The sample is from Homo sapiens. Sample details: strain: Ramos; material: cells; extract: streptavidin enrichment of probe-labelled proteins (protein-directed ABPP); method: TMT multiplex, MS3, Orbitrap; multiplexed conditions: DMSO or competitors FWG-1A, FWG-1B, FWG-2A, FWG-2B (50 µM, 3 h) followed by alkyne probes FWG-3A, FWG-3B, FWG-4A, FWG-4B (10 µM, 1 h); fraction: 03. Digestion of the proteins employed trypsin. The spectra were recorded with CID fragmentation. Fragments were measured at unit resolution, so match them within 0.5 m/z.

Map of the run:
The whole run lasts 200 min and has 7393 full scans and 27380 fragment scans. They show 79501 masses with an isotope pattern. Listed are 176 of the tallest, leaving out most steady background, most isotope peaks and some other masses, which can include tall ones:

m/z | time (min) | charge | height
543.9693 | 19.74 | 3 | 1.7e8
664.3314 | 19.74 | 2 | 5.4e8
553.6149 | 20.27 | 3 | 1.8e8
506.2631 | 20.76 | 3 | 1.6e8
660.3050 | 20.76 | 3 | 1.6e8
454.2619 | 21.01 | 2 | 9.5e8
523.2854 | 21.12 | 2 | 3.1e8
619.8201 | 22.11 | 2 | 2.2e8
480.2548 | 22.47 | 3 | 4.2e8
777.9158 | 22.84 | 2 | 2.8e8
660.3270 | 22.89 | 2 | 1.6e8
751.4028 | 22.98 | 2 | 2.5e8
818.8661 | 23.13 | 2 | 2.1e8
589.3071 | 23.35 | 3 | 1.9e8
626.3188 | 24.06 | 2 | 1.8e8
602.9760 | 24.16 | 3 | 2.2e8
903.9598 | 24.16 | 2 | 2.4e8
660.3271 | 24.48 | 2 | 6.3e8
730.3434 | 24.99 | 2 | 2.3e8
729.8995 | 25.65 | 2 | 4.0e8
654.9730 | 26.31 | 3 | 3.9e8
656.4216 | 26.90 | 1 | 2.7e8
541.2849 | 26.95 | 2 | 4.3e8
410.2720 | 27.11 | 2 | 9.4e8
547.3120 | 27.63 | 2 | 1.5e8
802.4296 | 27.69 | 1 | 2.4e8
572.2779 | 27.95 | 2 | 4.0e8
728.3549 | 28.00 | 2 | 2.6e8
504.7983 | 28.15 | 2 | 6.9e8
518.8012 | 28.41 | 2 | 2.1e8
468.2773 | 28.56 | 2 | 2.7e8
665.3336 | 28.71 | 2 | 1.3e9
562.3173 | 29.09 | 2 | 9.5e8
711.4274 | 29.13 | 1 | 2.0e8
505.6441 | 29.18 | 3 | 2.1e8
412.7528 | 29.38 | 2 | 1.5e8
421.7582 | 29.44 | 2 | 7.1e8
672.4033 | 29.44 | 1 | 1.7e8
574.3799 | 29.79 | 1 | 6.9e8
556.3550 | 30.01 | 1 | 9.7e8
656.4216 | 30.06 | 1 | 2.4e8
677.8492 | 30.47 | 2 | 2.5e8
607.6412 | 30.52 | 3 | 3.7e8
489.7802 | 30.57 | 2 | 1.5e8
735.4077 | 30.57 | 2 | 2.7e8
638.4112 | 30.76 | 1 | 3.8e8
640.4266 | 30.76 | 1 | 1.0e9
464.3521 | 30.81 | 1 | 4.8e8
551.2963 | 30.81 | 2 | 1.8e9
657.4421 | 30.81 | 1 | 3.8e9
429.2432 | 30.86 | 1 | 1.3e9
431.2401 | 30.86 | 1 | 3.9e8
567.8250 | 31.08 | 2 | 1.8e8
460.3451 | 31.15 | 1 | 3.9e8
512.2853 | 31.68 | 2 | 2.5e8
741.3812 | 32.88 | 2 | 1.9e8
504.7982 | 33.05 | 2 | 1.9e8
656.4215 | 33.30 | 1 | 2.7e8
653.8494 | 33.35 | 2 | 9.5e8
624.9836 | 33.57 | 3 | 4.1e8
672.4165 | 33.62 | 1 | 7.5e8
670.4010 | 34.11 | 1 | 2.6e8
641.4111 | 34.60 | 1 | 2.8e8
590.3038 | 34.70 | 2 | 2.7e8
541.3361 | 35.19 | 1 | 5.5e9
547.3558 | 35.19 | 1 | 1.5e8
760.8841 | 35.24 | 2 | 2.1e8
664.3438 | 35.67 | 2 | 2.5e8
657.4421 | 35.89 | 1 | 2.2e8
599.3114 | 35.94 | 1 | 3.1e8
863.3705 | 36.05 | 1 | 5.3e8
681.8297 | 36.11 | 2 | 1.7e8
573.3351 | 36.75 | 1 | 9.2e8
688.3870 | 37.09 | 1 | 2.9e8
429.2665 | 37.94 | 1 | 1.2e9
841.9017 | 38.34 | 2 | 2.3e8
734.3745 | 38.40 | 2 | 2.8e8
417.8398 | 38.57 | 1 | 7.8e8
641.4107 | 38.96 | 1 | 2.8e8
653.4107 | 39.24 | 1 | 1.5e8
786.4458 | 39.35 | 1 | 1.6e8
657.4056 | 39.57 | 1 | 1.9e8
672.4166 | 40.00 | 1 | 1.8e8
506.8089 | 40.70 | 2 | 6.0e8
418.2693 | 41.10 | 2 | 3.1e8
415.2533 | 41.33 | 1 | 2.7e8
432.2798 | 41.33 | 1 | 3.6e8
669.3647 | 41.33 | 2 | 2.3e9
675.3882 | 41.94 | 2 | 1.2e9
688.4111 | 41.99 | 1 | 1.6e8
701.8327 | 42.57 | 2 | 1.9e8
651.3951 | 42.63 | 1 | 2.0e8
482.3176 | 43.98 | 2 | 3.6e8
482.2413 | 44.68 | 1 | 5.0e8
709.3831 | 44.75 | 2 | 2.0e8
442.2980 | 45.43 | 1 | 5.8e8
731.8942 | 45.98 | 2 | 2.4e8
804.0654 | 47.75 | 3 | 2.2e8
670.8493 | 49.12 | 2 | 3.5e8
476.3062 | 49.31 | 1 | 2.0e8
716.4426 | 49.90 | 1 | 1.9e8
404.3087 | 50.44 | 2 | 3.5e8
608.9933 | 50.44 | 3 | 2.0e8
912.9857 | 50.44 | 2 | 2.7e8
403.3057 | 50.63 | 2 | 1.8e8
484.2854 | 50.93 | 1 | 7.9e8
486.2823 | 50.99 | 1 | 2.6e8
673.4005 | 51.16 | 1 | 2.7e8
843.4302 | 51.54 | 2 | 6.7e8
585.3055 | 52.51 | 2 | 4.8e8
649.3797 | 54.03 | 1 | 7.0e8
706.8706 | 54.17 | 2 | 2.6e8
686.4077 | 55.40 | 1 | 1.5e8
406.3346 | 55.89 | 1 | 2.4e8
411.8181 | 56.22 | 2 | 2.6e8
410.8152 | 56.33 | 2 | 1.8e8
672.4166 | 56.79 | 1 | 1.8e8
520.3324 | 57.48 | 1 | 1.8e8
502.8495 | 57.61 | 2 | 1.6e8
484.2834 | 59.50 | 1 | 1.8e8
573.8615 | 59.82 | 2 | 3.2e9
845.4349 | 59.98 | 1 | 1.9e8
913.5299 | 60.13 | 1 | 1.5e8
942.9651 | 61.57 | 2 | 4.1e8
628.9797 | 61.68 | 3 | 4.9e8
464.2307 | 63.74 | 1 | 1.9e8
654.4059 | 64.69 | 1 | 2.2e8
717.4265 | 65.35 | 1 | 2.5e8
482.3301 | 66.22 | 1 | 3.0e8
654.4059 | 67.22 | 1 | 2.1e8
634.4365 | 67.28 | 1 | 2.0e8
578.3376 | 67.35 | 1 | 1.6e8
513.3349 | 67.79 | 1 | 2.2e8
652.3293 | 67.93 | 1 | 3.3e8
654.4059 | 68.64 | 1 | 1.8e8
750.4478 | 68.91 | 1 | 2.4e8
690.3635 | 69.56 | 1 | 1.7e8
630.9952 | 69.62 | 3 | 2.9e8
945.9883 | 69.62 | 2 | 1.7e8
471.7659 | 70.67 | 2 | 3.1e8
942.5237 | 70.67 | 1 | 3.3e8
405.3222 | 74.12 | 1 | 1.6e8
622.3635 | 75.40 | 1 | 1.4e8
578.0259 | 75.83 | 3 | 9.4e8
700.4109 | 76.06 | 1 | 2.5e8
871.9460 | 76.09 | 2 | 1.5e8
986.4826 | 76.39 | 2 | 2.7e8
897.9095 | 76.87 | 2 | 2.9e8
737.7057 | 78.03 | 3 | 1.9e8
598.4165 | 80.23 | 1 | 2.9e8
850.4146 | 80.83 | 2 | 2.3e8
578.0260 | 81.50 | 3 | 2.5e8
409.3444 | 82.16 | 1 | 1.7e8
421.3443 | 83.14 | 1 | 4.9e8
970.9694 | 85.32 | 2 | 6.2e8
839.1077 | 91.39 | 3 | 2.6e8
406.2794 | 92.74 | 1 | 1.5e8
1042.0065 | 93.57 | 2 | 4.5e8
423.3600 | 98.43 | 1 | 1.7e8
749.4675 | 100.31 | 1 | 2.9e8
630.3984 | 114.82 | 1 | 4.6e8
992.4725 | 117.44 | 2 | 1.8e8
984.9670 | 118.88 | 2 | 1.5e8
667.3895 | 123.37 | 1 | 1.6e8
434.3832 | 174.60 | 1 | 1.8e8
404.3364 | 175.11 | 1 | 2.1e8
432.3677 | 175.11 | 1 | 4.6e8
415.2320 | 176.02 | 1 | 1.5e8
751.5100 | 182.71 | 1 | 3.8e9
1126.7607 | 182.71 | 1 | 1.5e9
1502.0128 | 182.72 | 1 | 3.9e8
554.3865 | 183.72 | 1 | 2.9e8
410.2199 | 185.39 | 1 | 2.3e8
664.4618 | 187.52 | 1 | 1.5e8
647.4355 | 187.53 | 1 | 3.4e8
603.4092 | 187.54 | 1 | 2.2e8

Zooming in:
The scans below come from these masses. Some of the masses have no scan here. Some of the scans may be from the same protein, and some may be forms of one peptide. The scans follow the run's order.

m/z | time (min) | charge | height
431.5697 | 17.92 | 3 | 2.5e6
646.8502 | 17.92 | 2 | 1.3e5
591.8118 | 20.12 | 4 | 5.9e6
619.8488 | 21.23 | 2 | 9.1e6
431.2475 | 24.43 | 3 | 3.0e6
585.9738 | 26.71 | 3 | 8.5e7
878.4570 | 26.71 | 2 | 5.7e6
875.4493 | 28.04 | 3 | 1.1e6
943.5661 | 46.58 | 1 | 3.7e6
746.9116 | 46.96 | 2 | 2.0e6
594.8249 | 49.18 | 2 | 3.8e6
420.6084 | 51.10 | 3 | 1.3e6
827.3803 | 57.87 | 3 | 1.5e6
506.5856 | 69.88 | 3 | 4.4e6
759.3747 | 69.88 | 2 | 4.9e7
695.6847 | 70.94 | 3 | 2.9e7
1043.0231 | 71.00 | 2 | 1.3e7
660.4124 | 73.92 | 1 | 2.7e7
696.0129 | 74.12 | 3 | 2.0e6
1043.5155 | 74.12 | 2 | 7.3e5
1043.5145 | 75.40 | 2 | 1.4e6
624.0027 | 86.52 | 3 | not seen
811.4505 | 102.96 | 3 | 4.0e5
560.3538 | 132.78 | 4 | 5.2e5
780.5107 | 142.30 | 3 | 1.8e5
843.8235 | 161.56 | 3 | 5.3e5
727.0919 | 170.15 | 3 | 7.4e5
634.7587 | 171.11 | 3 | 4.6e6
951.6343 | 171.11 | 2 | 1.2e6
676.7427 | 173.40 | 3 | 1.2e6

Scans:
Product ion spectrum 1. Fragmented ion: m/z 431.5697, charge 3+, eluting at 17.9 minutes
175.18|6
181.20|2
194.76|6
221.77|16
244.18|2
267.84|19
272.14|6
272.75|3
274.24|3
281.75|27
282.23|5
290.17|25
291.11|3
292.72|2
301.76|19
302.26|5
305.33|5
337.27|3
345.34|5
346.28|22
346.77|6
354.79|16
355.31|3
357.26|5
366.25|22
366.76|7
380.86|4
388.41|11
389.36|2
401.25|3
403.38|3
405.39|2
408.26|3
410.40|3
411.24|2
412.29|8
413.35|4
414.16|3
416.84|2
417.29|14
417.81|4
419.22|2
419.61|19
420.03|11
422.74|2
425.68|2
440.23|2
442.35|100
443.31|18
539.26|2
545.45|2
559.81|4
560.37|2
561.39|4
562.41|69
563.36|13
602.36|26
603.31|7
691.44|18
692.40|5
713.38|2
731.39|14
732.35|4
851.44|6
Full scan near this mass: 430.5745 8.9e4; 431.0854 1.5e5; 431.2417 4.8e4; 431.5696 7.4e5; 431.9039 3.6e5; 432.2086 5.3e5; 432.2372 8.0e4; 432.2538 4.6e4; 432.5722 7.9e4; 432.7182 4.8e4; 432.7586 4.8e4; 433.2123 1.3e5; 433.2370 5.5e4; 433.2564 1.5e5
Peak assignments:
m/z 175.18: y1
m/z 221.77: y4^2
m/z 274.24: y2
m/z 281.75: b2^2
m/z 301.76: y5^2
m/z 345.34: y3
m/z 346.28: b3^2
m/z 366.25: y6^2
m/z 405.39: a1
m/z 417.29: b4-H2O^2
m/z 442.35: y4
m/z 443.31: y4 M+1
m/z 559.81: b7^2
m/z 562.41: b2
m/z 563.36: b2 M+1
m/z 602.36: y5
m/z 603.31: y5 M+1
m/z 691.44: b3
m/z 692.40: b3 M+1
m/z 713.38: y6-H2O
m/z 731.39: y6
m/z 732.35: y6 M+1
m/z 851.44: b4
Match: K(+304.21)EEC(+57.02)PAVR 90%
Protein: Protein disulfide-isomerase (P4HB, P07237)

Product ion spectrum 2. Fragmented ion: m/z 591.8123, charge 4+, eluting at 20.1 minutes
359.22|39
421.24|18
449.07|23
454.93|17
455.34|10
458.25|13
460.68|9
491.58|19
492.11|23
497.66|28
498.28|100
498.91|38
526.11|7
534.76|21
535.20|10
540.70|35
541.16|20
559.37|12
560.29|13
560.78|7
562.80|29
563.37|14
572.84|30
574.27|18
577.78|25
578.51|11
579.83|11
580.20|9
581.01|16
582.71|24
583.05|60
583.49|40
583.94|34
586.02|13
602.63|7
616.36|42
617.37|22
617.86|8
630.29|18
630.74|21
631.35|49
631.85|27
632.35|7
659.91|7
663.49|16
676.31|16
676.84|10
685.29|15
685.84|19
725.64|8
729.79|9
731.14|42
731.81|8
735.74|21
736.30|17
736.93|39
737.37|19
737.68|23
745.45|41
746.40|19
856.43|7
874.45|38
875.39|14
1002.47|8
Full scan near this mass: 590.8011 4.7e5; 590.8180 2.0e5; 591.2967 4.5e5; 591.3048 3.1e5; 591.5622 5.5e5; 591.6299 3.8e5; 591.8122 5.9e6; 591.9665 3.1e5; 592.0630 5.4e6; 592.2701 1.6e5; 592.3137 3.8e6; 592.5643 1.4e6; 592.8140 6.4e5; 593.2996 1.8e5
Peak assignments:
m/z 359.22: y3
m/z 458.25: y4
m/z 498.28: b3^2
m/z 540.70: b8^3
m/z 559.37: y5
m/z 562.80: b4^2
m/z 616.36: y6
m/z 617.37: y6 M+1
m/z 631.35: b5^2
m/z 685.29: y12^2
m/z 731.14: b14^3
m/z 736.93: b7-H2O^2
m/z 745.45: y7
m/z 746.40: y7 M+1
m/z 856.43: y8-H2O
m/z 874.45: y8
m/z 875.39: y8 M+1
m/z 1002.47: y9
Match: (+304.21)-EK(+304.21)EEHTQEEGTVPSR 99%
Protein: ETS translocation variant 3 (ETV3, P41162)

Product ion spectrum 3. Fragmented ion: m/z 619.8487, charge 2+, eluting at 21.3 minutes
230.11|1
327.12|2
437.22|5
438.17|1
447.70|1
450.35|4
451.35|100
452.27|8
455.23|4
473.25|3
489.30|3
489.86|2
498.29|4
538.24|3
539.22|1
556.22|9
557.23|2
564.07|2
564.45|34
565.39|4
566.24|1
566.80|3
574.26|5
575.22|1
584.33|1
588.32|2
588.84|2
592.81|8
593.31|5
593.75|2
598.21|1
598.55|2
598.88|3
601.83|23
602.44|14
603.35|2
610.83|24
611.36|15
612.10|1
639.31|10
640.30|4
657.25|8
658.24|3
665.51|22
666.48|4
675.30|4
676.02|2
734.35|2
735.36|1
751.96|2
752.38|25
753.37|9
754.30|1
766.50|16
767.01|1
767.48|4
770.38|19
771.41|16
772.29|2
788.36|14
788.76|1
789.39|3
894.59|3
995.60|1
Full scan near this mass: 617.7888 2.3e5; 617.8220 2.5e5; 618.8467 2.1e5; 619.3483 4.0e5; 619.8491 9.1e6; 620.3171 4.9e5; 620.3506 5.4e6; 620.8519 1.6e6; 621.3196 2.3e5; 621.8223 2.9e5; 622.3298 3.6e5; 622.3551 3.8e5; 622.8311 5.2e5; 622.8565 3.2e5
Peak assignments:
m/z 451.35: y1
m/z 452.27: y1 M+1
m/z 455.23: b4-H2O
m/z 473.25: b4
m/z 498.29: y6^2
m/z 556.22: b5-H2O
m/z 564.45: y2
m/z 565.39: y2 M+1
m/z 574.26: b5
m/z 575.22: b5 M+1
m/z 610.83: p-H2O^2
m/z 657.25: b6-H2O
m/z 665.51: y3
m/z 666.48: y3 M+1
m/z 675.30: b6
m/z 766.50: y4
m/z 770.38: b7-H2O
m/z 788.36: b7
m/z 894.59: y5
Match: ENTQTTIK(+304.21) 99%
Protein: Heterogeneous nuclear ribonucleoprotein K (HNRNPK, P61978)

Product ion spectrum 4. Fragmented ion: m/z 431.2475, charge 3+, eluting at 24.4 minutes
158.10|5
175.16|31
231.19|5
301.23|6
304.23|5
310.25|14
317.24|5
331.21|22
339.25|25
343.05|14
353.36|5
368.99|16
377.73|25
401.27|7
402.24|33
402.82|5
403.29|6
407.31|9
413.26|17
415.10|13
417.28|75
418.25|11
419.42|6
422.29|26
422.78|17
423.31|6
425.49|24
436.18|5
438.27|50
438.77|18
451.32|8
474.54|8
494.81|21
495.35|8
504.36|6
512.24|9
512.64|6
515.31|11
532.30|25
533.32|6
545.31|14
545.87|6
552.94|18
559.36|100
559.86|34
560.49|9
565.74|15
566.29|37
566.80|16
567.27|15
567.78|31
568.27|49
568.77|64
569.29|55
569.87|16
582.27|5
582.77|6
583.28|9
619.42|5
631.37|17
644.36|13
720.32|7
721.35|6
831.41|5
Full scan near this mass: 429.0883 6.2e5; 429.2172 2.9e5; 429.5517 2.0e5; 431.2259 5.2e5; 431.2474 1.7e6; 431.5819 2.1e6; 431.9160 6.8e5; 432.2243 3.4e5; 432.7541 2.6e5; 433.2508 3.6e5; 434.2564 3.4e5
Peak assignments:
m/z 158.10: y1-NH3
m/z 175.16: y1
m/z 231.19: b1^2
m/z 304.23: y2
m/z 331.21: b3^2
m/z 407.31: y7-H2O^2
m/z 417.28: y3
m/z 418.25: y3 M+1
m/z 425.49: p-H2O^3
m/z 438.27: b5^2
m/z 494.81: b6^2
m/z 504.36: a2
m/z 515.31: b2-NH3 or y4-NH3
m/z 532.30: y4 or b2
m/z 559.36: b7^2
m/z 631.37: y5
m/z 644.36: b3-NH3
m/z 831.41: y7
Match: (+304.21)-RAEVDLER 99%
Protein: GMP reductase 1 (GMPR, P36959) (or a close relative)

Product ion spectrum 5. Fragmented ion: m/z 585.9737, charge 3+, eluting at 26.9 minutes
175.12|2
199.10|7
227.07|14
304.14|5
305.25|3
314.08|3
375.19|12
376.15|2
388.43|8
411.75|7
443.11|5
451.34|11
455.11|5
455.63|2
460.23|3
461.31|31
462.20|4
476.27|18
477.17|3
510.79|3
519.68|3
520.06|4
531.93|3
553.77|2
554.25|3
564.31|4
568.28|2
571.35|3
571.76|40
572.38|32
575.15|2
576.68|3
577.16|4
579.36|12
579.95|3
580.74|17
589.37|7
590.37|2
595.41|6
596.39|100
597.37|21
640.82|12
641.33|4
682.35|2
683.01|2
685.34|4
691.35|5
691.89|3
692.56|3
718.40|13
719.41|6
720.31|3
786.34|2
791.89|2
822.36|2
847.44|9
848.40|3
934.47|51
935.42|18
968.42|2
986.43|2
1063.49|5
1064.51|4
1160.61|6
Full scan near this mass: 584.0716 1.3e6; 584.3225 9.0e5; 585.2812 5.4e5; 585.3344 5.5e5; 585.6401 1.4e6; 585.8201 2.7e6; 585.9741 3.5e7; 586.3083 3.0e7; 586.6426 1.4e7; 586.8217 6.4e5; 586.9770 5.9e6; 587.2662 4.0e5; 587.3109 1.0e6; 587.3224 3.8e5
Peak assignments:
m/z 175.12: y1
m/z 304.14: y2
m/z 375.19: y3
m/z 376.15: y3 M+1
m/z 411.75: b4^2
m/z 476.27: y4
m/z 477.17: y4 M+1
m/z 571.35: y5-H2O
m/z 571.76: y10-H2O^2
m/z 579.36: b2-NH3
m/z 580.74: y10^2
m/z 589.37: y5
m/z 590.37: y5 M+1
m/z 596.39: b2
m/z 597.37: b2 M+1
m/z 640.82: b8^2
m/z 691.35: b9^2
m/z 718.40: y6
m/z 719.41: y6 M+1
m/z 847.44: y7
m/z 848.40: y7 M+1
m/z 934.47: y8
m/z 935.42: y8 M+1
m/z 1063.49: y9
m/z 1064.51: y9 M+1
m/z 1160.61: y10
Match: YK(+304.21)PESEELTAER 99%
Protein: Protein disulfide-isomerase (P4HB, P07237)

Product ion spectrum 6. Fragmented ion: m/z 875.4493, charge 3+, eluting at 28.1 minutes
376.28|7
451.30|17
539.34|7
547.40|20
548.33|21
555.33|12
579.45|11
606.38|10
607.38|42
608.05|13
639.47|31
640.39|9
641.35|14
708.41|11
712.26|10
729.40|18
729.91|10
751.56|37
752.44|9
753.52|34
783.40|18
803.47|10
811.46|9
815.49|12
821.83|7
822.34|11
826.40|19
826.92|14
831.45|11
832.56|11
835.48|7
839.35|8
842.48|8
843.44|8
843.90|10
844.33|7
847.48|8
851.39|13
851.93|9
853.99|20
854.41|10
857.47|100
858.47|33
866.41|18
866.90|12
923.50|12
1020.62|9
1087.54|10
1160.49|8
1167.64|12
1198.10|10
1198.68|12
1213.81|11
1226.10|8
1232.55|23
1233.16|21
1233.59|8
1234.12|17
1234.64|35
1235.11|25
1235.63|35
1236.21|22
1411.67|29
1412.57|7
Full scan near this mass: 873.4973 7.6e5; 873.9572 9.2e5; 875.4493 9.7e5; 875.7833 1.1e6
Peak assignments:
m/z 376.28: b1
m/z 451.30: y1
m/z 606.38: b3
m/z 607.38: y6^2
m/z 729.40: y8^2
m/z 851.39: y10^2
m/z 923.50: b6
m/z 1087.54: b15^2
m/z 1167.64: b8
m/z 1213.81: y6
m/z 1411.67: b10
m/z 1412.57: b10 M+1
Match: (+304.21)-ATETTDEDEDGGSEK(+304.21)K(+304.21) 90%
Protein: Lysine-specific histone demethylase 2 (KDM1B, Q8NB78)

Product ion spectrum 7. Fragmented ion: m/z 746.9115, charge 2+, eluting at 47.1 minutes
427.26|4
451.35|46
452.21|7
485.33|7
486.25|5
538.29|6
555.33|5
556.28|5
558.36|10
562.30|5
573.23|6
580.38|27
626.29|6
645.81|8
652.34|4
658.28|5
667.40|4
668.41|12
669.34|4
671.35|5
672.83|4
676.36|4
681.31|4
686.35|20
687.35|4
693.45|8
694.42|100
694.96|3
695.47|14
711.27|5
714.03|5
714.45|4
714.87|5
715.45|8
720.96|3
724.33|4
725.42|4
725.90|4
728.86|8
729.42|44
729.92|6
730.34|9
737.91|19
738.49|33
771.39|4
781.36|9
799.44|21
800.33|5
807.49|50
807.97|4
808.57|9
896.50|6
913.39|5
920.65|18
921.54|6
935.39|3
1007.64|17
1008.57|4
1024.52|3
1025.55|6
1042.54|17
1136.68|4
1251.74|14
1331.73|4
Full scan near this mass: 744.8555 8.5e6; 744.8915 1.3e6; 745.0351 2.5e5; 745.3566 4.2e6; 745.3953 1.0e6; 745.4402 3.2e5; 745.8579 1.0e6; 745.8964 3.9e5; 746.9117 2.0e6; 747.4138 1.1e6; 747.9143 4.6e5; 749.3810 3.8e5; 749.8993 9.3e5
Peak assignments:
m/z 451.35: y1
m/z 452.21: y1 M+1
m/z 486.25: b4
m/z 555.33: b5-H2O
m/z 562.30: y2-H2O
m/z 573.23: b5
m/z 580.38: y2
m/z 668.41: b6-H2O
m/z 676.36: y3-H2O
m/z 686.35: b6
m/z 687.35: b6 M+1
m/z 694.42: y3
m/z 737.91: p-H2O^2
m/z 781.36: b7-H2O
m/z 799.44: b7
m/z 800.33: b7 M+1
m/z 807.49: y4
m/z 896.50: b8-NH3
m/z 913.39: b8
m/z 920.65: y5
m/z 921.54: y5 M+1
m/z 1007.64: y6
m/z 1008.57: y6 M+1
m/z 1024.52: b9-H2O
m/z 1025.55: b9-NH3
m/z 1042.54: b9
m/z 1136.68: y7
m/z 1251.74: y8
Match: IQDESLINEK(+304.21) 99%
Protein: Serine/threonine-protein phosphatase 6 regulatory ankyrin repeat subunit B (ANKRD44, Q8N8A2)

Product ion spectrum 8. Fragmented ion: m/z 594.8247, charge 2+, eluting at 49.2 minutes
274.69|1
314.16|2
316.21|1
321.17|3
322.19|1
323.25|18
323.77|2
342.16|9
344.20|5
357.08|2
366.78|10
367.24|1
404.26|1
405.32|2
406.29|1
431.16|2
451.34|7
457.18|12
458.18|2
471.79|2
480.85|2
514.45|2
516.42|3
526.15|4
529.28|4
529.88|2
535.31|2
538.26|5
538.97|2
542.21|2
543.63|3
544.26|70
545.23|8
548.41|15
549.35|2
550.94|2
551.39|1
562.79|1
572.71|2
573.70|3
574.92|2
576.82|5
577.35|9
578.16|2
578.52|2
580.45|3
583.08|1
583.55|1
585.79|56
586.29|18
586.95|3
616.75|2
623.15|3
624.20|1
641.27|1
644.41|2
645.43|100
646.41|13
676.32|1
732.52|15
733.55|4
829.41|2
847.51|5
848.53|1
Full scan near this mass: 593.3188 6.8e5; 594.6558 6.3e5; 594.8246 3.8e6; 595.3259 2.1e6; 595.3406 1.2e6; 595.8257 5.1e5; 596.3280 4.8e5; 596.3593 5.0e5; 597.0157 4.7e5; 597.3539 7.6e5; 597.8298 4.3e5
Peak assignments:
m/z 342.16: b3
m/z 366.78: y4^2
m/z 451.34: y1
m/z 457.18: b4
m/z 458.18: b4 M+1
m/z 526.15: b5-H2O
m/z 544.26: b5
m/z 545.23: b5 M+1
m/z 548.41: y2
m/z 549.35: y2 M+1
m/z 585.79: p-H2O^2
m/z 645.43: y3
m/z 646.41: y3 M+1
m/z 732.52: y4
m/z 733.55: y4 M+1
m/z 829.41: y5-H2O
m/z 847.51: y5
m/z 848.53: y5 M+1
Match: (+42.01)-ADLDSPPK(+304.21) 99%
Protein: Conserved oligomeric Golgi complex subunit 4 (COG4, Q9H9E3)

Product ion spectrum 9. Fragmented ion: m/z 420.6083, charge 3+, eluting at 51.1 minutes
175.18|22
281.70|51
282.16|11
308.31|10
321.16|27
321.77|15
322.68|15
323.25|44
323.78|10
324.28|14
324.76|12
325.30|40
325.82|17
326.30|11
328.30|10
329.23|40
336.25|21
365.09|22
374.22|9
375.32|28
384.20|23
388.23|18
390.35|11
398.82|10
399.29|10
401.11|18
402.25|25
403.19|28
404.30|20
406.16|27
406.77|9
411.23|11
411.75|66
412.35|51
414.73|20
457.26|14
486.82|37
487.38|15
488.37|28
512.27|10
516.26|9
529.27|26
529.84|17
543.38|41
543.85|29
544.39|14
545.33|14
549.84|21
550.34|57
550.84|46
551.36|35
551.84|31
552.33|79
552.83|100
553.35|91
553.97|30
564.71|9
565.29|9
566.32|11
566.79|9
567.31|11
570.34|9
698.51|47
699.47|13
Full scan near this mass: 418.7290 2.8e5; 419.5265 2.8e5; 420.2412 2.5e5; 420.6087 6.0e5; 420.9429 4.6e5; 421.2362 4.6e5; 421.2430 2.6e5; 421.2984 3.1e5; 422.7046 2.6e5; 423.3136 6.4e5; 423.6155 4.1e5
Peak assignments:
m/z 175.18: y1
m/z 281.70: b2^2
m/z 375.32: y3
m/z 406.16: b1
m/z 486.82: b6^2
m/z 488.37: y4
m/z 543.38: b7^2
m/z 698.51: y6
m/z 699.47: y6 M+1
Match: (+304.21)-TRPLLSIR 98%
Protein: Polycomb group RING finger protein 2 (PCGF2, P35227)

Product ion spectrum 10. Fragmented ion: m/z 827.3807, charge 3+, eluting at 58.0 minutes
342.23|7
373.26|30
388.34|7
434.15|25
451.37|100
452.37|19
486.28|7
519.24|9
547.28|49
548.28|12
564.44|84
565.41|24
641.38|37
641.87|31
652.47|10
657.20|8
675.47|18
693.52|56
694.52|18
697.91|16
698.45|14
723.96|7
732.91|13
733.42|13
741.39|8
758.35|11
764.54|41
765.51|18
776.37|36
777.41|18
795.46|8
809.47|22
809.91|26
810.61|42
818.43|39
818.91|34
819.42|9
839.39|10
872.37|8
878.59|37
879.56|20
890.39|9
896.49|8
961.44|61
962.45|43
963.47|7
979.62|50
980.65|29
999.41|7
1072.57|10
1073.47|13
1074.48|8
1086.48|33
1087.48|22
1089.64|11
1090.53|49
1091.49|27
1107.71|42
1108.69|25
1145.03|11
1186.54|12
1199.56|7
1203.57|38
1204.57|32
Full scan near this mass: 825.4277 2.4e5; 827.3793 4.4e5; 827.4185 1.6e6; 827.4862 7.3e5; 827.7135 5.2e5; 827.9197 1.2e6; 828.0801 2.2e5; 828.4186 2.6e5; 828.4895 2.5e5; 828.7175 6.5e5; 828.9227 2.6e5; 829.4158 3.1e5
Peak assignments:
m/z 641.38: b9^2
m/z 652.47: b3
m/z 657.20: y11^2
m/z 697.91: b10^2
m/z 741.39: b11^2
m/z 839.39: y7
m/z 896.49: b5
m/z 999.41: y8
m/z 1086.48: y9
m/z 1087.48: y9 M+1
m/z 1199.56: y10
Match: (+304.21)-M(+15.99)TVDESGQLISC(+57.02)SM(+15.99)DDTVR 90%
Protein: WD repeat-containing protein 1 (WDR1, O75083)

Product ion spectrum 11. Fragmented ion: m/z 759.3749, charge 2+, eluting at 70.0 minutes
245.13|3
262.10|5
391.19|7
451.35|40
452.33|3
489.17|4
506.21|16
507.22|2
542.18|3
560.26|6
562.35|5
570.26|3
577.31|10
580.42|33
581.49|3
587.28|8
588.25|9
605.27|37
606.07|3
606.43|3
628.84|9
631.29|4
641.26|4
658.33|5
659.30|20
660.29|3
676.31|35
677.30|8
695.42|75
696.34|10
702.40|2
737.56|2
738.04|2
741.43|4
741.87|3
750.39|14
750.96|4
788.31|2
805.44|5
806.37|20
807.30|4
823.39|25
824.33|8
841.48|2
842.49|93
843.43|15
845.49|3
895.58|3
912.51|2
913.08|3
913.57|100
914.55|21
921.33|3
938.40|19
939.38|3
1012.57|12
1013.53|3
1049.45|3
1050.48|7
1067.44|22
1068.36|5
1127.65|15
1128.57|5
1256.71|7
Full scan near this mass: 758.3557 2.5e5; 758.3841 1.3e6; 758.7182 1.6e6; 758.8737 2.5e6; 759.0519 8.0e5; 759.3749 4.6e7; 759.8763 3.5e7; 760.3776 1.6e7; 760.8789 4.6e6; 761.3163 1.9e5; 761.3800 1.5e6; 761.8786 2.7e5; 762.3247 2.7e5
Peak assignments:
m/z 245.13: b2-NH3
m/z 262.10: b2
m/z 391.19: b3
m/z 451.35: y1
m/z 452.33: y1 M+1
m/z 489.17: b4-NH3
m/z 506.21: b4
m/z 507.22: b4 M+1
m/z 562.35: y2-H2O
m/z 577.31: a5
m/z 580.42: y2
m/z 581.49: y2 M+1
m/z 587.28: b5-H2O
m/z 588.25: b5-NH3
m/z 605.27: b5
m/z 628.84: y8^2
m/z 658.33: b6-H2O
m/z 659.30: b6-NH3
m/z 660.29: b6-NH3 M+1
m/z 676.31: b6
m/z 677.30: b6 M+1
m/z 695.42: y3
m/z 696.34: y3 M+1
m/z 702.40: y9^2
m/z 750.39: p-H2O^2
m/z 805.44: b7-H2O
m/z 806.37: b7-NH3
m/z 807.30: b7-NH3 M+1
m/z 823.39: b7
m/z 824.33: b7 M+1
m/z 842.49: y4
m/z 843.43: y4 M+1
m/z 895.58: y5-H2O
m/z 913.57: y5
m/z 914.55: y5 M+1
m/z 921.33: b8-NH3
m/z 938.40: b8
m/z 939.38: b8 M+1
m/z 1012.57: y6
m/z 1013.53: y6 M+1
m/z 1049.45: b9-H2O
m/z 1050.48: b9-NH3
m/z 1067.44: b9
m/z 1068.36: b9 M+1
m/z 1127.65: y7
m/z 1128.57: y7 M+1
m/z 1256.71: y8
Match: NFEDVAFDEK(+304.21) 99%
Protein: Protein disulfide-isomerase (P4HB, P07237)

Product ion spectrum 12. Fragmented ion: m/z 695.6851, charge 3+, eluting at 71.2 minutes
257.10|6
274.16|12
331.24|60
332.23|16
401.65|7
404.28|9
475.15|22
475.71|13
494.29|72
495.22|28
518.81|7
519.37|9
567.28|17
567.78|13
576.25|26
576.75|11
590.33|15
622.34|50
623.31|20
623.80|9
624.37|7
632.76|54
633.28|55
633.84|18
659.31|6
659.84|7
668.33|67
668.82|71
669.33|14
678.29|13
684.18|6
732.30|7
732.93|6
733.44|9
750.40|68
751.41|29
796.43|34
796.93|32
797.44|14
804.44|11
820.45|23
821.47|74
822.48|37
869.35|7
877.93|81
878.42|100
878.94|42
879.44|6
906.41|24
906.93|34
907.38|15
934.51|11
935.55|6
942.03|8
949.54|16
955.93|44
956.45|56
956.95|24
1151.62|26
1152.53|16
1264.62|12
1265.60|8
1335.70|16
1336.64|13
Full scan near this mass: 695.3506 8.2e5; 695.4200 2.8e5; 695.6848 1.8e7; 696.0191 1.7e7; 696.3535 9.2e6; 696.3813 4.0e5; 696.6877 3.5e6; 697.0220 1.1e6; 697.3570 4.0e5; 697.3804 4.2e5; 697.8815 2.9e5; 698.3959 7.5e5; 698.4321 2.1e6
Peak assignments:
m/z 257.10: y2-NH3
m/z 274.16: y2
m/z 331.24: y3
m/z 404.28: b1
m/z 494.29: y4
m/z 495.22: y4 M+1
m/z 518.81: b7^2
m/z 519.37: b2
m/z 567.28: b8-H2O^2
m/z 576.25: b8^2
m/z 590.33: b3
m/z 622.34: y5
m/z 623.31: y5 M+1
m/z 623.80: b9-H2O^2
m/z 632.76: b9^2
m/z 633.28: y11^2
m/z 659.31: b10-H2O^2
m/z 668.82: b10^2
m/z 733.44: y6-NH3
m/z 750.40: y6
m/z 751.41: y6 M+1
m/z 796.43: b12^2
m/z 804.44: y7-NH3
m/z 820.45: b5
m/z 821.47: y7
m/z 822.48: y7 M+1
m/z 878.42: b13^2
m/z 906.93: b14^2
m/z 934.51: y8
m/z 935.55: y8 M+1
m/z 949.54: b6
m/z 956.45: b15^2
m/z 1151.62: b8
m/z 1152.53: b8 M+1
m/z 1264.62: b9
m/z 1335.70: b10
m/z 1336.64: b10 M+1
Match: (+304.21)-VDATEESDLAQQYGVR 99%
Protein: Protein disulfide-isomerase (P4HB, P07237)

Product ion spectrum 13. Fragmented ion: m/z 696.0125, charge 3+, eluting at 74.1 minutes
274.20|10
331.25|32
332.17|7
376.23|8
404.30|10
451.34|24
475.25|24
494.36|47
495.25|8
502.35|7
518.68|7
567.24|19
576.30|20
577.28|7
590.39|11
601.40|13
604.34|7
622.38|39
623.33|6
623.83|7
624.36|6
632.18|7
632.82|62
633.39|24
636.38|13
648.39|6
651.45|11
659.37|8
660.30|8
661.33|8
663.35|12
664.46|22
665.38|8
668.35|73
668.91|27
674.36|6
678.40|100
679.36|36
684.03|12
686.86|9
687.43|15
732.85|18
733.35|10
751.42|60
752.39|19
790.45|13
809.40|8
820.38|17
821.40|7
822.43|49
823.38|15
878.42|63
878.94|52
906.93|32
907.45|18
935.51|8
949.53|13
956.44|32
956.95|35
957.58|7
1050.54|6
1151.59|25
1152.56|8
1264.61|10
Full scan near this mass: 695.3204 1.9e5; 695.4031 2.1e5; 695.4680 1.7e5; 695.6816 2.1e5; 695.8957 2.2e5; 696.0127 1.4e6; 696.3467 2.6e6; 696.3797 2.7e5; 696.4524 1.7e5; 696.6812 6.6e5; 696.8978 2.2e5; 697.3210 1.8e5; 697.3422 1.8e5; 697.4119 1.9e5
Against scan 12, this peptide measures about 0.98 Da heavier. The peaks in common include that scan's b9^2, b10^2, b13^2, b14^2, y2, y3, y4 and y5.
Peak assignments:
m/z 274.20: y2
m/z 331.25: y3
m/z 376.23: y6^2 or a1
m/z 404.30: b1
m/z 475.25: b6^2
m/z 494.36: y4
m/z 495.25: y4 M+1
m/z 502.35: b2-NH3
m/z 576.30: b8^2
m/z 590.39: b3
m/z 604.34: y5-H2O
m/z 622.38: y5
m/z 623.33: y5 M+1
m/z 623.83: b9-H2O^2
m/z 632.82: b9^2
m/z 659.37: b10-H2O^2
m/z 668.35: b10^2
m/z 732.85: b11^2
m/z 751.42: y6
m/z 752.39: y6 M+1
m/z 820.38: b5
m/z 821.40: b5 M+1
m/z 822.43: y7
m/z 823.38: y7 M+1
m/z 878.42: b13^2
m/z 906.93: b14^2
m/z 935.51: y8
m/z 949.53: b6
m/z 956.95: b15^2
m/z 1050.54: y9
m/z 1151.59: b8
m/z 1152.56: b8 M+1
m/z 1264.61: b9
Match: (+304.21)-VDATEESDLAQ(+0.98)QYGVR 95%
Protein: Protein disulfide-isomerase (P4HB, P07237)

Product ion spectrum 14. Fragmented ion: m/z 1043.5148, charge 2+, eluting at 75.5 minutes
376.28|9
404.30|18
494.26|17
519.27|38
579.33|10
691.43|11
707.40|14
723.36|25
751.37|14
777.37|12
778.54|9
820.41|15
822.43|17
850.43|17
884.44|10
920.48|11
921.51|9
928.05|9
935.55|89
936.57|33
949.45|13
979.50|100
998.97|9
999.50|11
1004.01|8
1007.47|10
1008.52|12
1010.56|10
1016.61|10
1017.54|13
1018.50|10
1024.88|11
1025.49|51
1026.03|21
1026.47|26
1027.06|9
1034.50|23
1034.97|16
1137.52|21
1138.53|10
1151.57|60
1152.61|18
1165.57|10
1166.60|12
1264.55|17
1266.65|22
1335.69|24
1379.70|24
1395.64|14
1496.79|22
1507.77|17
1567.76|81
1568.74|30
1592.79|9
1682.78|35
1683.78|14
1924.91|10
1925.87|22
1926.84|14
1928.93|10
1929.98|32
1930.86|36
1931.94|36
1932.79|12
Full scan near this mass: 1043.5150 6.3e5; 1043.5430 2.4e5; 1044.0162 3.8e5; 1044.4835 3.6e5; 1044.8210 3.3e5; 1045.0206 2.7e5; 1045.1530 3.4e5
Same neutral mass as scan 13, in a different charge state. A modification may sit on another residue here, which would move the fragments between the two sites. The peaks in common include that scan's b5, b6, b8, b9, y4, y6, y7 and y8.
Peak assignments:
m/z 376.28: a1
m/z 404.30: b1
m/z 494.26: y4
m/z 519.27: b2
m/z 691.43: b4
m/z 751.37: y6
m/z 820.41: b5
m/z 822.43: y7
m/z 935.55: y8
m/z 936.57: y8 M+1
m/z 949.45: b6
m/z 1008.52: a7
m/z 1034.50: p-H2O^2
m/z 1137.52: y10
m/z 1138.53: y10 M+1
m/z 1151.57: b8
m/z 1152.61: b8 M+1
m/z 1264.55: b9
m/z 1266.65: y11
m/z 1335.69: b10
m/z 1395.64: y12
m/z 1496.79: y13
m/z 1567.76: y14
m/z 1568.74: y14 M+1
m/z 1592.79: b12
m/z 1682.78: y15
m/z 1683.78: y15 M+1
Match: (+304.21)-VDATEESDLAQQ(+0.98)YGVR 70%; else (+304.21)-VDATEESDLAQ(+0.98)QYGVR 30%
The doubt is over which residue is modified.
Protein: Protein disulfide-isomerase (P4HB, P07237)

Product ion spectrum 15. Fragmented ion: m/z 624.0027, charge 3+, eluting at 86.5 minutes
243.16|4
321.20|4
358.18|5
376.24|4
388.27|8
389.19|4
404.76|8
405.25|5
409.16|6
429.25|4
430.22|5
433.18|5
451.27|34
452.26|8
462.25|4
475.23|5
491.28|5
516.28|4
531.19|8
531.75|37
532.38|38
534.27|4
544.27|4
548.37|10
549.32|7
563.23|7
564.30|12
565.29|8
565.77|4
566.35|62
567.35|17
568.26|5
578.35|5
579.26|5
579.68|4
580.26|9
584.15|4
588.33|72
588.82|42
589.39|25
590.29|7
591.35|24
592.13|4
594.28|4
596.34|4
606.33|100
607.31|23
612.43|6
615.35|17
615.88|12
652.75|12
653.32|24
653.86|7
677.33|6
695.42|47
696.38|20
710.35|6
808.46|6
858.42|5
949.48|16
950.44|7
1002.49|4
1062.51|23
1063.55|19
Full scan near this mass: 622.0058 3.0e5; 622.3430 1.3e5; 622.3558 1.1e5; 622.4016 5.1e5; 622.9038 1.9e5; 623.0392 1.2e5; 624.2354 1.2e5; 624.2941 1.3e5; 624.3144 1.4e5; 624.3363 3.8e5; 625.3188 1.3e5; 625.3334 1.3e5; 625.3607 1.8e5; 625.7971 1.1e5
Peak assignments:
m/z 404.76: y4^2
m/z 451.27: y1
m/z 531.75: b7^2
m/z 548.37: y2-H2O
m/z 566.35: y2
m/z 567.35: y2 M+1
m/z 588.33: b8^2
m/z 653.32: b9^2
m/z 695.42: y3
m/z 696.38: y3 M+1
m/z 710.35: b10^2
m/z 808.46: y4
m/z 949.48: b6
m/z 950.44: b6 M+1
m/z 1062.51: b7
m/z 1063.55: b7 M+1
Match: (+304.21)-GIDEDDLLEDK(+304.21) 99%
Protein: Transcription initiation protein SPT3 homolog (SUPT3H, O75486)

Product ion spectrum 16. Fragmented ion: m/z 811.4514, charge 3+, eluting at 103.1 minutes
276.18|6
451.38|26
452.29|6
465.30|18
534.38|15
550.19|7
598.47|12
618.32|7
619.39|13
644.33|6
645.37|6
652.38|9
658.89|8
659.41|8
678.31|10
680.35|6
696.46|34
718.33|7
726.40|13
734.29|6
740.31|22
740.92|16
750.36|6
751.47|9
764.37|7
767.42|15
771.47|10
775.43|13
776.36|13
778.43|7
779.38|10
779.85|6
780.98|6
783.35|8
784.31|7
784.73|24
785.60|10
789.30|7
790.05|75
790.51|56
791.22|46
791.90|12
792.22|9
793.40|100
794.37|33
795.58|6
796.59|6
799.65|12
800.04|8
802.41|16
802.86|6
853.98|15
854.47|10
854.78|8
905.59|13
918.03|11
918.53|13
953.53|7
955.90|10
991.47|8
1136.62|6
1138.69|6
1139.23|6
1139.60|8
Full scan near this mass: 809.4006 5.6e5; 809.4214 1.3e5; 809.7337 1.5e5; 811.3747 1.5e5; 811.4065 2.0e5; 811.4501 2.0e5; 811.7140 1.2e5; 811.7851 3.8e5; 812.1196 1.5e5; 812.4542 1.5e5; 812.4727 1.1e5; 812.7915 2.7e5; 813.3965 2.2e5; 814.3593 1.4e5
Peak assignments:
m/z 451.38: y1
m/z 452.29: y1 M+1
m/z 598.47: y2
m/z 658.89: b8^2
m/z 659.41: b3
m/z 726.40: y3
m/z 740.31: b9^2
m/z 764.37: y9^2
m/z 780.98: b10-H2O^2
m/z 790.05: b10^2
m/z 853.98: b11^2
m/z 854.47: y4
m/z 905.59: b5
m/z 918.03: b12^2
m/z 953.53: y5
m/z 991.47: b13^2
Match: (+304.21)-RPTFVPQWYVQQM(+15.99)K(+304.21) 99%
Protein: Zinc finger CCCH-type antiviral protein 1 (ZC3HAV1, Q7Z2W4)

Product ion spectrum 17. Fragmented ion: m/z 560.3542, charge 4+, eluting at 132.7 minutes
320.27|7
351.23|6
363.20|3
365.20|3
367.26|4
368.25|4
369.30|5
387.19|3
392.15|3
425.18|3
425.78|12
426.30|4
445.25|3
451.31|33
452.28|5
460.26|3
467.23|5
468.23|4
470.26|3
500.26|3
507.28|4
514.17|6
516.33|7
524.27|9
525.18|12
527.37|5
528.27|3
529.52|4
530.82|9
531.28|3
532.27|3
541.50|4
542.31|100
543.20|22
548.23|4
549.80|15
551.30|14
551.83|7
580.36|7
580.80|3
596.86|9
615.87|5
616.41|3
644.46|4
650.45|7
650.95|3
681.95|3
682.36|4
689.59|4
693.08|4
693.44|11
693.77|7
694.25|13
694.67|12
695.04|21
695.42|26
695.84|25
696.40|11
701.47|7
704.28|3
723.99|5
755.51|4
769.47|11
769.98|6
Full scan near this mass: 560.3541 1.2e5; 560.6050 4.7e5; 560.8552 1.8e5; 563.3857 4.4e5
Peak assignments:
m/z 425.78: b2^2
m/z 451.31: y1
m/z 452.28: y1 M+1
m/z 530.82: b4^2
m/z 596.86: b10^3
m/z 695.04: y9^2
m/z 695.84: b7^2
m/z 701.47: y3
m/z 769.47: b8^2
Match: (+304.21)-K(+304.21)LPIVAC(+57.02)FHLK(+304.21) 99%
Protein: Ubiquitin carboxyl-terminal hydrolase 51 (USP51, Q70EK9) (or a close relative)

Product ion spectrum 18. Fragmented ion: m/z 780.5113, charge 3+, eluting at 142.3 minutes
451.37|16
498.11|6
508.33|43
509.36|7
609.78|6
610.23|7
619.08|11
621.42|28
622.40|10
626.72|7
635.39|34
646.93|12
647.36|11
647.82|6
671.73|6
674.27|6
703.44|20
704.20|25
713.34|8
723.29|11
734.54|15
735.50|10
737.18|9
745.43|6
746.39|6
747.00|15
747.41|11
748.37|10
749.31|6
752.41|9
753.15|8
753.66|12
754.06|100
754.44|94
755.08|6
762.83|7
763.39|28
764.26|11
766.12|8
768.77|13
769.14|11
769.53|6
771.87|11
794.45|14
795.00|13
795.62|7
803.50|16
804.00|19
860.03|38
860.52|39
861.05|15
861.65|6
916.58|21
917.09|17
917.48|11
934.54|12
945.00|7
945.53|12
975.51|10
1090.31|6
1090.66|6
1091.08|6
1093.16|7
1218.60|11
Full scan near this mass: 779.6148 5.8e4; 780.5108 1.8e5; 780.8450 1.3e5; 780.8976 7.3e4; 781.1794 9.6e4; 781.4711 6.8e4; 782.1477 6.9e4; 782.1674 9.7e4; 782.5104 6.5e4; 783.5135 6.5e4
Peak assignments:
m/z 451.37: y1
m/z 508.33: y2
m/z 509.36: y2 M+1
m/z 621.42: y3
m/z 622.40: y3 M+1
m/z 646.93: b6^2
m/z 703.44: b7^2
m/z 734.54: y4
m/z 745.43: y11^2
m/z 747.00: b8^2
m/z 804.00: b9^2
m/z 860.52: b10^2
m/z 917.09: b11^2
m/z 934.54: y6
Match: (+304.21)-K(+304.21)LINSQISLLIGK(+304.21) 99%
Protein: Phosphatidylinositol 4,5-bisphosphate 3-kinase catalytic subunit delta isoform (PIK3CD, O00329)

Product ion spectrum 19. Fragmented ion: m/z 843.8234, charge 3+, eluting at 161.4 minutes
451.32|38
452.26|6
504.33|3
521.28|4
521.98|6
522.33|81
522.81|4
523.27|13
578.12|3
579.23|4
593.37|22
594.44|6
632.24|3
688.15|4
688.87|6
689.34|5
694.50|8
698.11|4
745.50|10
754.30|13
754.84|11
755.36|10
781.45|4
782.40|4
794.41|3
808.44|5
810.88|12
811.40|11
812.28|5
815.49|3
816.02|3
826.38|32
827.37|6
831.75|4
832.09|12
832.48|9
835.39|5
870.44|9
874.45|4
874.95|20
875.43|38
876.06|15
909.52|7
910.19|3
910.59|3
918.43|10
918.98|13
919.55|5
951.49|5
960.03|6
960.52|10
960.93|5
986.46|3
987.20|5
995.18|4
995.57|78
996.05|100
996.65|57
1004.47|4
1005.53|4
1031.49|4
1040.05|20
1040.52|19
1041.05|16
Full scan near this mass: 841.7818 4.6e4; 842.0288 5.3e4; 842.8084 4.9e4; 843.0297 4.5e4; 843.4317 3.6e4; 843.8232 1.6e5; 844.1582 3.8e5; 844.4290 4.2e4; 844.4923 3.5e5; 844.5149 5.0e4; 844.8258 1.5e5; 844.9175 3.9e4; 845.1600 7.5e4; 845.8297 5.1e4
Peak assignments:
m/z 451.32: y1
m/z 521.28: b2-H2O
m/z 522.33: y2
m/z 593.37: y3
m/z 594.44: y3 M+1
m/z 694.50: y4
m/z 745.50: b11-H2O^2
m/z 754.30: b11^2
m/z 810.88: b12^2
m/z 870.44: b5
m/z 875.43: b14^2
m/z 918.98: b15^2
m/z 996.05: y17^2
m/z 1040.52: b18^2
Match: (+304.21)-M(+15.99)SFIAPNLSIIIGASTAAK(+304.21) 99%
Protein: U4/U6 small nuclear ribonucleoprotein Prp31 (PRPF31, Q8WWY3)

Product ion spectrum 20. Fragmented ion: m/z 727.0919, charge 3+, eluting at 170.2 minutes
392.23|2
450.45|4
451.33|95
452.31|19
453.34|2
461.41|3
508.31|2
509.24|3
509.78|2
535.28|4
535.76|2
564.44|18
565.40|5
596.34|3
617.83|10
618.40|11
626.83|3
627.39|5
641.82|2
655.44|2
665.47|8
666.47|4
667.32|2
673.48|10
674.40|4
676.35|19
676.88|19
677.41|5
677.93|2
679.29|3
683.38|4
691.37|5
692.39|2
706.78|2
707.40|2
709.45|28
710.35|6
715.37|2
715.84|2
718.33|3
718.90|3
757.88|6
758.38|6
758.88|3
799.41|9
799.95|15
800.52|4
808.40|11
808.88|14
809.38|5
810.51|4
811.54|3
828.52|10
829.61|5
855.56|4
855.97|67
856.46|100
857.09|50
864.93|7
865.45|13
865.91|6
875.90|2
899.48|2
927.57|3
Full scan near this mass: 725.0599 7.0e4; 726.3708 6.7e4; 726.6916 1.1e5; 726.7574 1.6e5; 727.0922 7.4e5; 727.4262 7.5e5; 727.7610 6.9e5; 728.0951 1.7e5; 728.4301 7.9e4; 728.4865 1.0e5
Peak assignments:
m/z 392.23: b1
m/z 451.33: y1
m/z 452.31: y1 M+1
m/z 461.41: a2
m/z 564.44: y2
m/z 565.40: y2 M+1
m/z 617.83: b9-H2O^2
m/z 626.83: b9^2
m/z 655.44: b4-H2O
m/z 665.47: y3
m/z 666.47: y3 M+1
m/z 673.48: b4
m/z 674.40: b4 M+1
m/z 676.35: b10^2
m/z 757.88: b11^2
m/z 799.41: b12-H2O^2
m/z 808.88: b12^2
m/z 828.52: y4
m/z 829.61: y4 M+1
m/z 856.46: b13-H2O^2
m/z 865.45: b13^2
m/z 927.57: y5
Match: (+304.21)-SPLAPFTSFVYTIK(+304.21) 99%
Protein: DNA repair protein RAD51 homolog 2 (RAD51B, O15315)

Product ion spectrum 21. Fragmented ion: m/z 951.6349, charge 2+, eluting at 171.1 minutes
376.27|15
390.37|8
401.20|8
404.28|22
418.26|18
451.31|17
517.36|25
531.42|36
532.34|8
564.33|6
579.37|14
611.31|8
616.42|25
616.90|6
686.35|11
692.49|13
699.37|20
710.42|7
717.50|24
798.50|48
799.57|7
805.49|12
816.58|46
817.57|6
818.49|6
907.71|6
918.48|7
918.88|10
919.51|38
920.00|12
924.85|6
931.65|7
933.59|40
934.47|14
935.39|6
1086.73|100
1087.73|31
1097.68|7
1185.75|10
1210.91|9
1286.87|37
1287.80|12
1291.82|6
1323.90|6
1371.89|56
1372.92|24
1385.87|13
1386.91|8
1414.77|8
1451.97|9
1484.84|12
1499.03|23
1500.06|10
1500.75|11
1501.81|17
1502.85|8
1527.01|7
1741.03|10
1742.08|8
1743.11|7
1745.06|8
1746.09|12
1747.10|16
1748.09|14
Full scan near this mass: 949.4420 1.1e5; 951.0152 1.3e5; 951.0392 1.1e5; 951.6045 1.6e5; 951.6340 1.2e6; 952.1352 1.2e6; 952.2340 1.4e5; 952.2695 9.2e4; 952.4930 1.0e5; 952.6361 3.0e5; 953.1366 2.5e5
Peak assignments:
m/z 376.27: a1
m/z 404.28: b1
m/z 451.31: y1
m/z 517.36: b2
m/z 579.37: y2
m/z 616.42: b3
m/z 692.49: y3
m/z 699.37: b4-H2O
m/z 717.50: b4
m/z 798.50: b5-H2O
m/z 805.49: y4
m/z 816.58: b5
m/z 817.57: b5 M+1
m/z 1086.73: y7
m/z 1087.73: y7 M+1
m/z 1097.68: b8
m/z 1185.75: y8
m/z 1210.91: b9
m/z 1286.87: y9
m/z 1287.80: y9 M+1
m/z 1323.90: b10
m/z 1385.87: y10
m/z 1386.91: y10 M+1
m/z 1451.97: b11
m/z 1499.03: y11
m/z 1500.06: y11 M+1
Match: (+304.21)-VLVTVPLALLQK(+304.21) 99%
Protein: Lysine-specific histone demethylase 2 (KDM1B, Q8NB78)

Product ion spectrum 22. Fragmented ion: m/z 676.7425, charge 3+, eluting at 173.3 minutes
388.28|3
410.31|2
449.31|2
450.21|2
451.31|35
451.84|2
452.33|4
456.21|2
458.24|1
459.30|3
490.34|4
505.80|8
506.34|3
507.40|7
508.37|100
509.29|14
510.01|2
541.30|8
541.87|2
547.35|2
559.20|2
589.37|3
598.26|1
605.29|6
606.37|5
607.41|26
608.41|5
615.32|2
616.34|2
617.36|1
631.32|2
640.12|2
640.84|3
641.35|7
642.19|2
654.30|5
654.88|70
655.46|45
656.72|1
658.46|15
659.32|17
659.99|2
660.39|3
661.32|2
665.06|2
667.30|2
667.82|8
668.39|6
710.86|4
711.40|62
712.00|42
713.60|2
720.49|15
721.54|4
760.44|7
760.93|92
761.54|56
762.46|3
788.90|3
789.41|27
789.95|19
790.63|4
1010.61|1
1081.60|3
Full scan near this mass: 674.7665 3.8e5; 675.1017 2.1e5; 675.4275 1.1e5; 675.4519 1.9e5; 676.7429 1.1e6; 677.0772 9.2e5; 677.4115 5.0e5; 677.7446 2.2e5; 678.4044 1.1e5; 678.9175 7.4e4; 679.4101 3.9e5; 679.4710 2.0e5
Peak assignments:
m/z 451.31: y1
m/z 505.80: b6^2
m/z 508.37: y2
m/z 509.29: y2 M+1
m/z 541.30: b7^2
m/z 605.29: b8^2
m/z 607.41: y3
m/z 608.41: y3 M+1
m/z 654.88: b9^2
m/z 711.40: b10^2
m/z 720.49: y4
m/z 721.54: y4 M+1
m/z 760.93: b11^2
m/z 789.41: b12^2
m/z 1081.60: b7
Match: (+304.21)-NVVM(+15.99)FVAQVLVGK(+304.21) 99%
Protein: Zinc finger CCCH-type antiviral protein 1 (ZC3HAV1, Q7Z2W4)

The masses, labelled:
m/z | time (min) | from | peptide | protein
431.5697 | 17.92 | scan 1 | K(+304.21)EEC(+57.02)PAVR | P4HB
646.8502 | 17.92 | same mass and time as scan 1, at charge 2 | K(+304.21)EEC(+57.02)PAVR | P4HB
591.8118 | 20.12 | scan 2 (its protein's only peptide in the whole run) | (+304.21)-EK(+304.21)EEHTQEEGTVPSR | ETV3 (rests on one peptide)
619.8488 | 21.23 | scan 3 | ENTQTTIK(+304.21) | HNRNPK
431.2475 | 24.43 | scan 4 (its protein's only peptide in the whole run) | (+304.21)-RAEVDLER | GMPR (or a close relative) (rests on one peptide)
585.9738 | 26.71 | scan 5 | YK(+304.21)PESEELTAER | P4HB
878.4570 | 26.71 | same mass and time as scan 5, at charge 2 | YK(+304.21)PESEELTAER | P4HB
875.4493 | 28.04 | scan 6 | (+304.21)-ATETTDEDEDGGSEK(+304.21)K(+304.21) | KDM1B
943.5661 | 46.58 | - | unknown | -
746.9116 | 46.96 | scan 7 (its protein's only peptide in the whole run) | IQDESLINEK(+304.21) | ANKRD44 (rests on one peptide)
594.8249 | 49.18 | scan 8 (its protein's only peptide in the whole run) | (+42.01)-ADLDSPPK(+304.21) | COG4 (rests on one peptide)
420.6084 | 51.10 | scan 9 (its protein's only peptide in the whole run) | (+304.21)-TRPLLSIR | PCGF2 (rests on one peptide)
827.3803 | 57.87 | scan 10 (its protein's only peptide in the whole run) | (+304.21)-M(+15.99)TVDESGQLISC(+57.02)SM(+15.99)DDTVR | WDR1 (rests on one peptide)
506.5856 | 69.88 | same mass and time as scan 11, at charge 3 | NFEDVAFDEK(+304.21) | P4HB
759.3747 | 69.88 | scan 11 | NFEDVAFDEK(+304.21) | P4HB
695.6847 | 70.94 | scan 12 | (+304.21)-VDATEESDLAQQYGVR | P4HB
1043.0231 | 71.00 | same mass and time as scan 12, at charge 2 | (+304.21)-VDATEESDLAQQYGVR | P4HB
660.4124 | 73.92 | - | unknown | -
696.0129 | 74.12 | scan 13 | (+304.21)-VDATEESDLAQ(+0.98)QYGVR | P4HB
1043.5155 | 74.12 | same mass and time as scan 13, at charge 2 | (+304.21)-VDATEESDLAQ(+0.98)QYGVR | P4HB
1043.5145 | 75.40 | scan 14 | (+304.21)-VDATEESDLAQQ(+0.98)YGVR (site uncertain) | P4HB
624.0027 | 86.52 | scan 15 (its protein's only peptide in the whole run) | (+304.21)-GIDEDDLLEDK(+304.21) | SUPT3H (rests on one peptide)
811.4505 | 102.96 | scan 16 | (+304.21)-RPTFVPQWYVQQM(+15.99)K(+304.21) | ZC3HAV1
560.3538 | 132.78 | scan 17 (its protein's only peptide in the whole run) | (+304.21)-K(+304.21)LPIVAC(+57.02)FHLK(+304.21) | USP51 (or a close relative) (rests on one peptide)
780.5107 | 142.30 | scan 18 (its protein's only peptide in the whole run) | (+304.21)-K(+304.21)LINSQISLLIGK(+304.21) | PIK3CD (rests on one peptide)
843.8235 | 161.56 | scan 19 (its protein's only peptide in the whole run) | (+304.21)-M(+15.99)SFIAPNLSIIIGASTAAK(+304.21) | PRPF31 (rests on one peptide)
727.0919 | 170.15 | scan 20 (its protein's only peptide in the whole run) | (+304.21)-SPLAPFTSFVYTIK(+304.21) | RAD51B (rests on one peptide)
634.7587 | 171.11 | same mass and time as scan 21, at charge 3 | (+304.21)-VLVTVPLALLQK(+304.21) | KDM1B
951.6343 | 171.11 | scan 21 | (+304.21)-VLVTVPLALLQK(+304.21) | KDM1B
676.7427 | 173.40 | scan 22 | (+304.21)-NVVM(+15.99)FVAQVLVGK(+304.21) | ZC3HAV1

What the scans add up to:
- Scans 1, 5, 11, 12, 13 and 14: 4 peptides of Protein disulfide-isomerase (P4HB, P07237). These scans cover residues 82-97, 309-316, 327-338 and 376-385 of its 508 residues.
- Scans 6 and 21: 2 peptides of Lysine-specific histone demethylase 2 (KDM1B, Q8NB78). These scans cover residues 34-49 and 623-634 of its 822 residues.
- Scans 16 and 22: 2 peptides of Zinc finger CCCH-type antiviral protein 1 (ZC3HAV1, Q7Z2W4). These scans cover residues 682-695 and 837-849 of its 902 residues.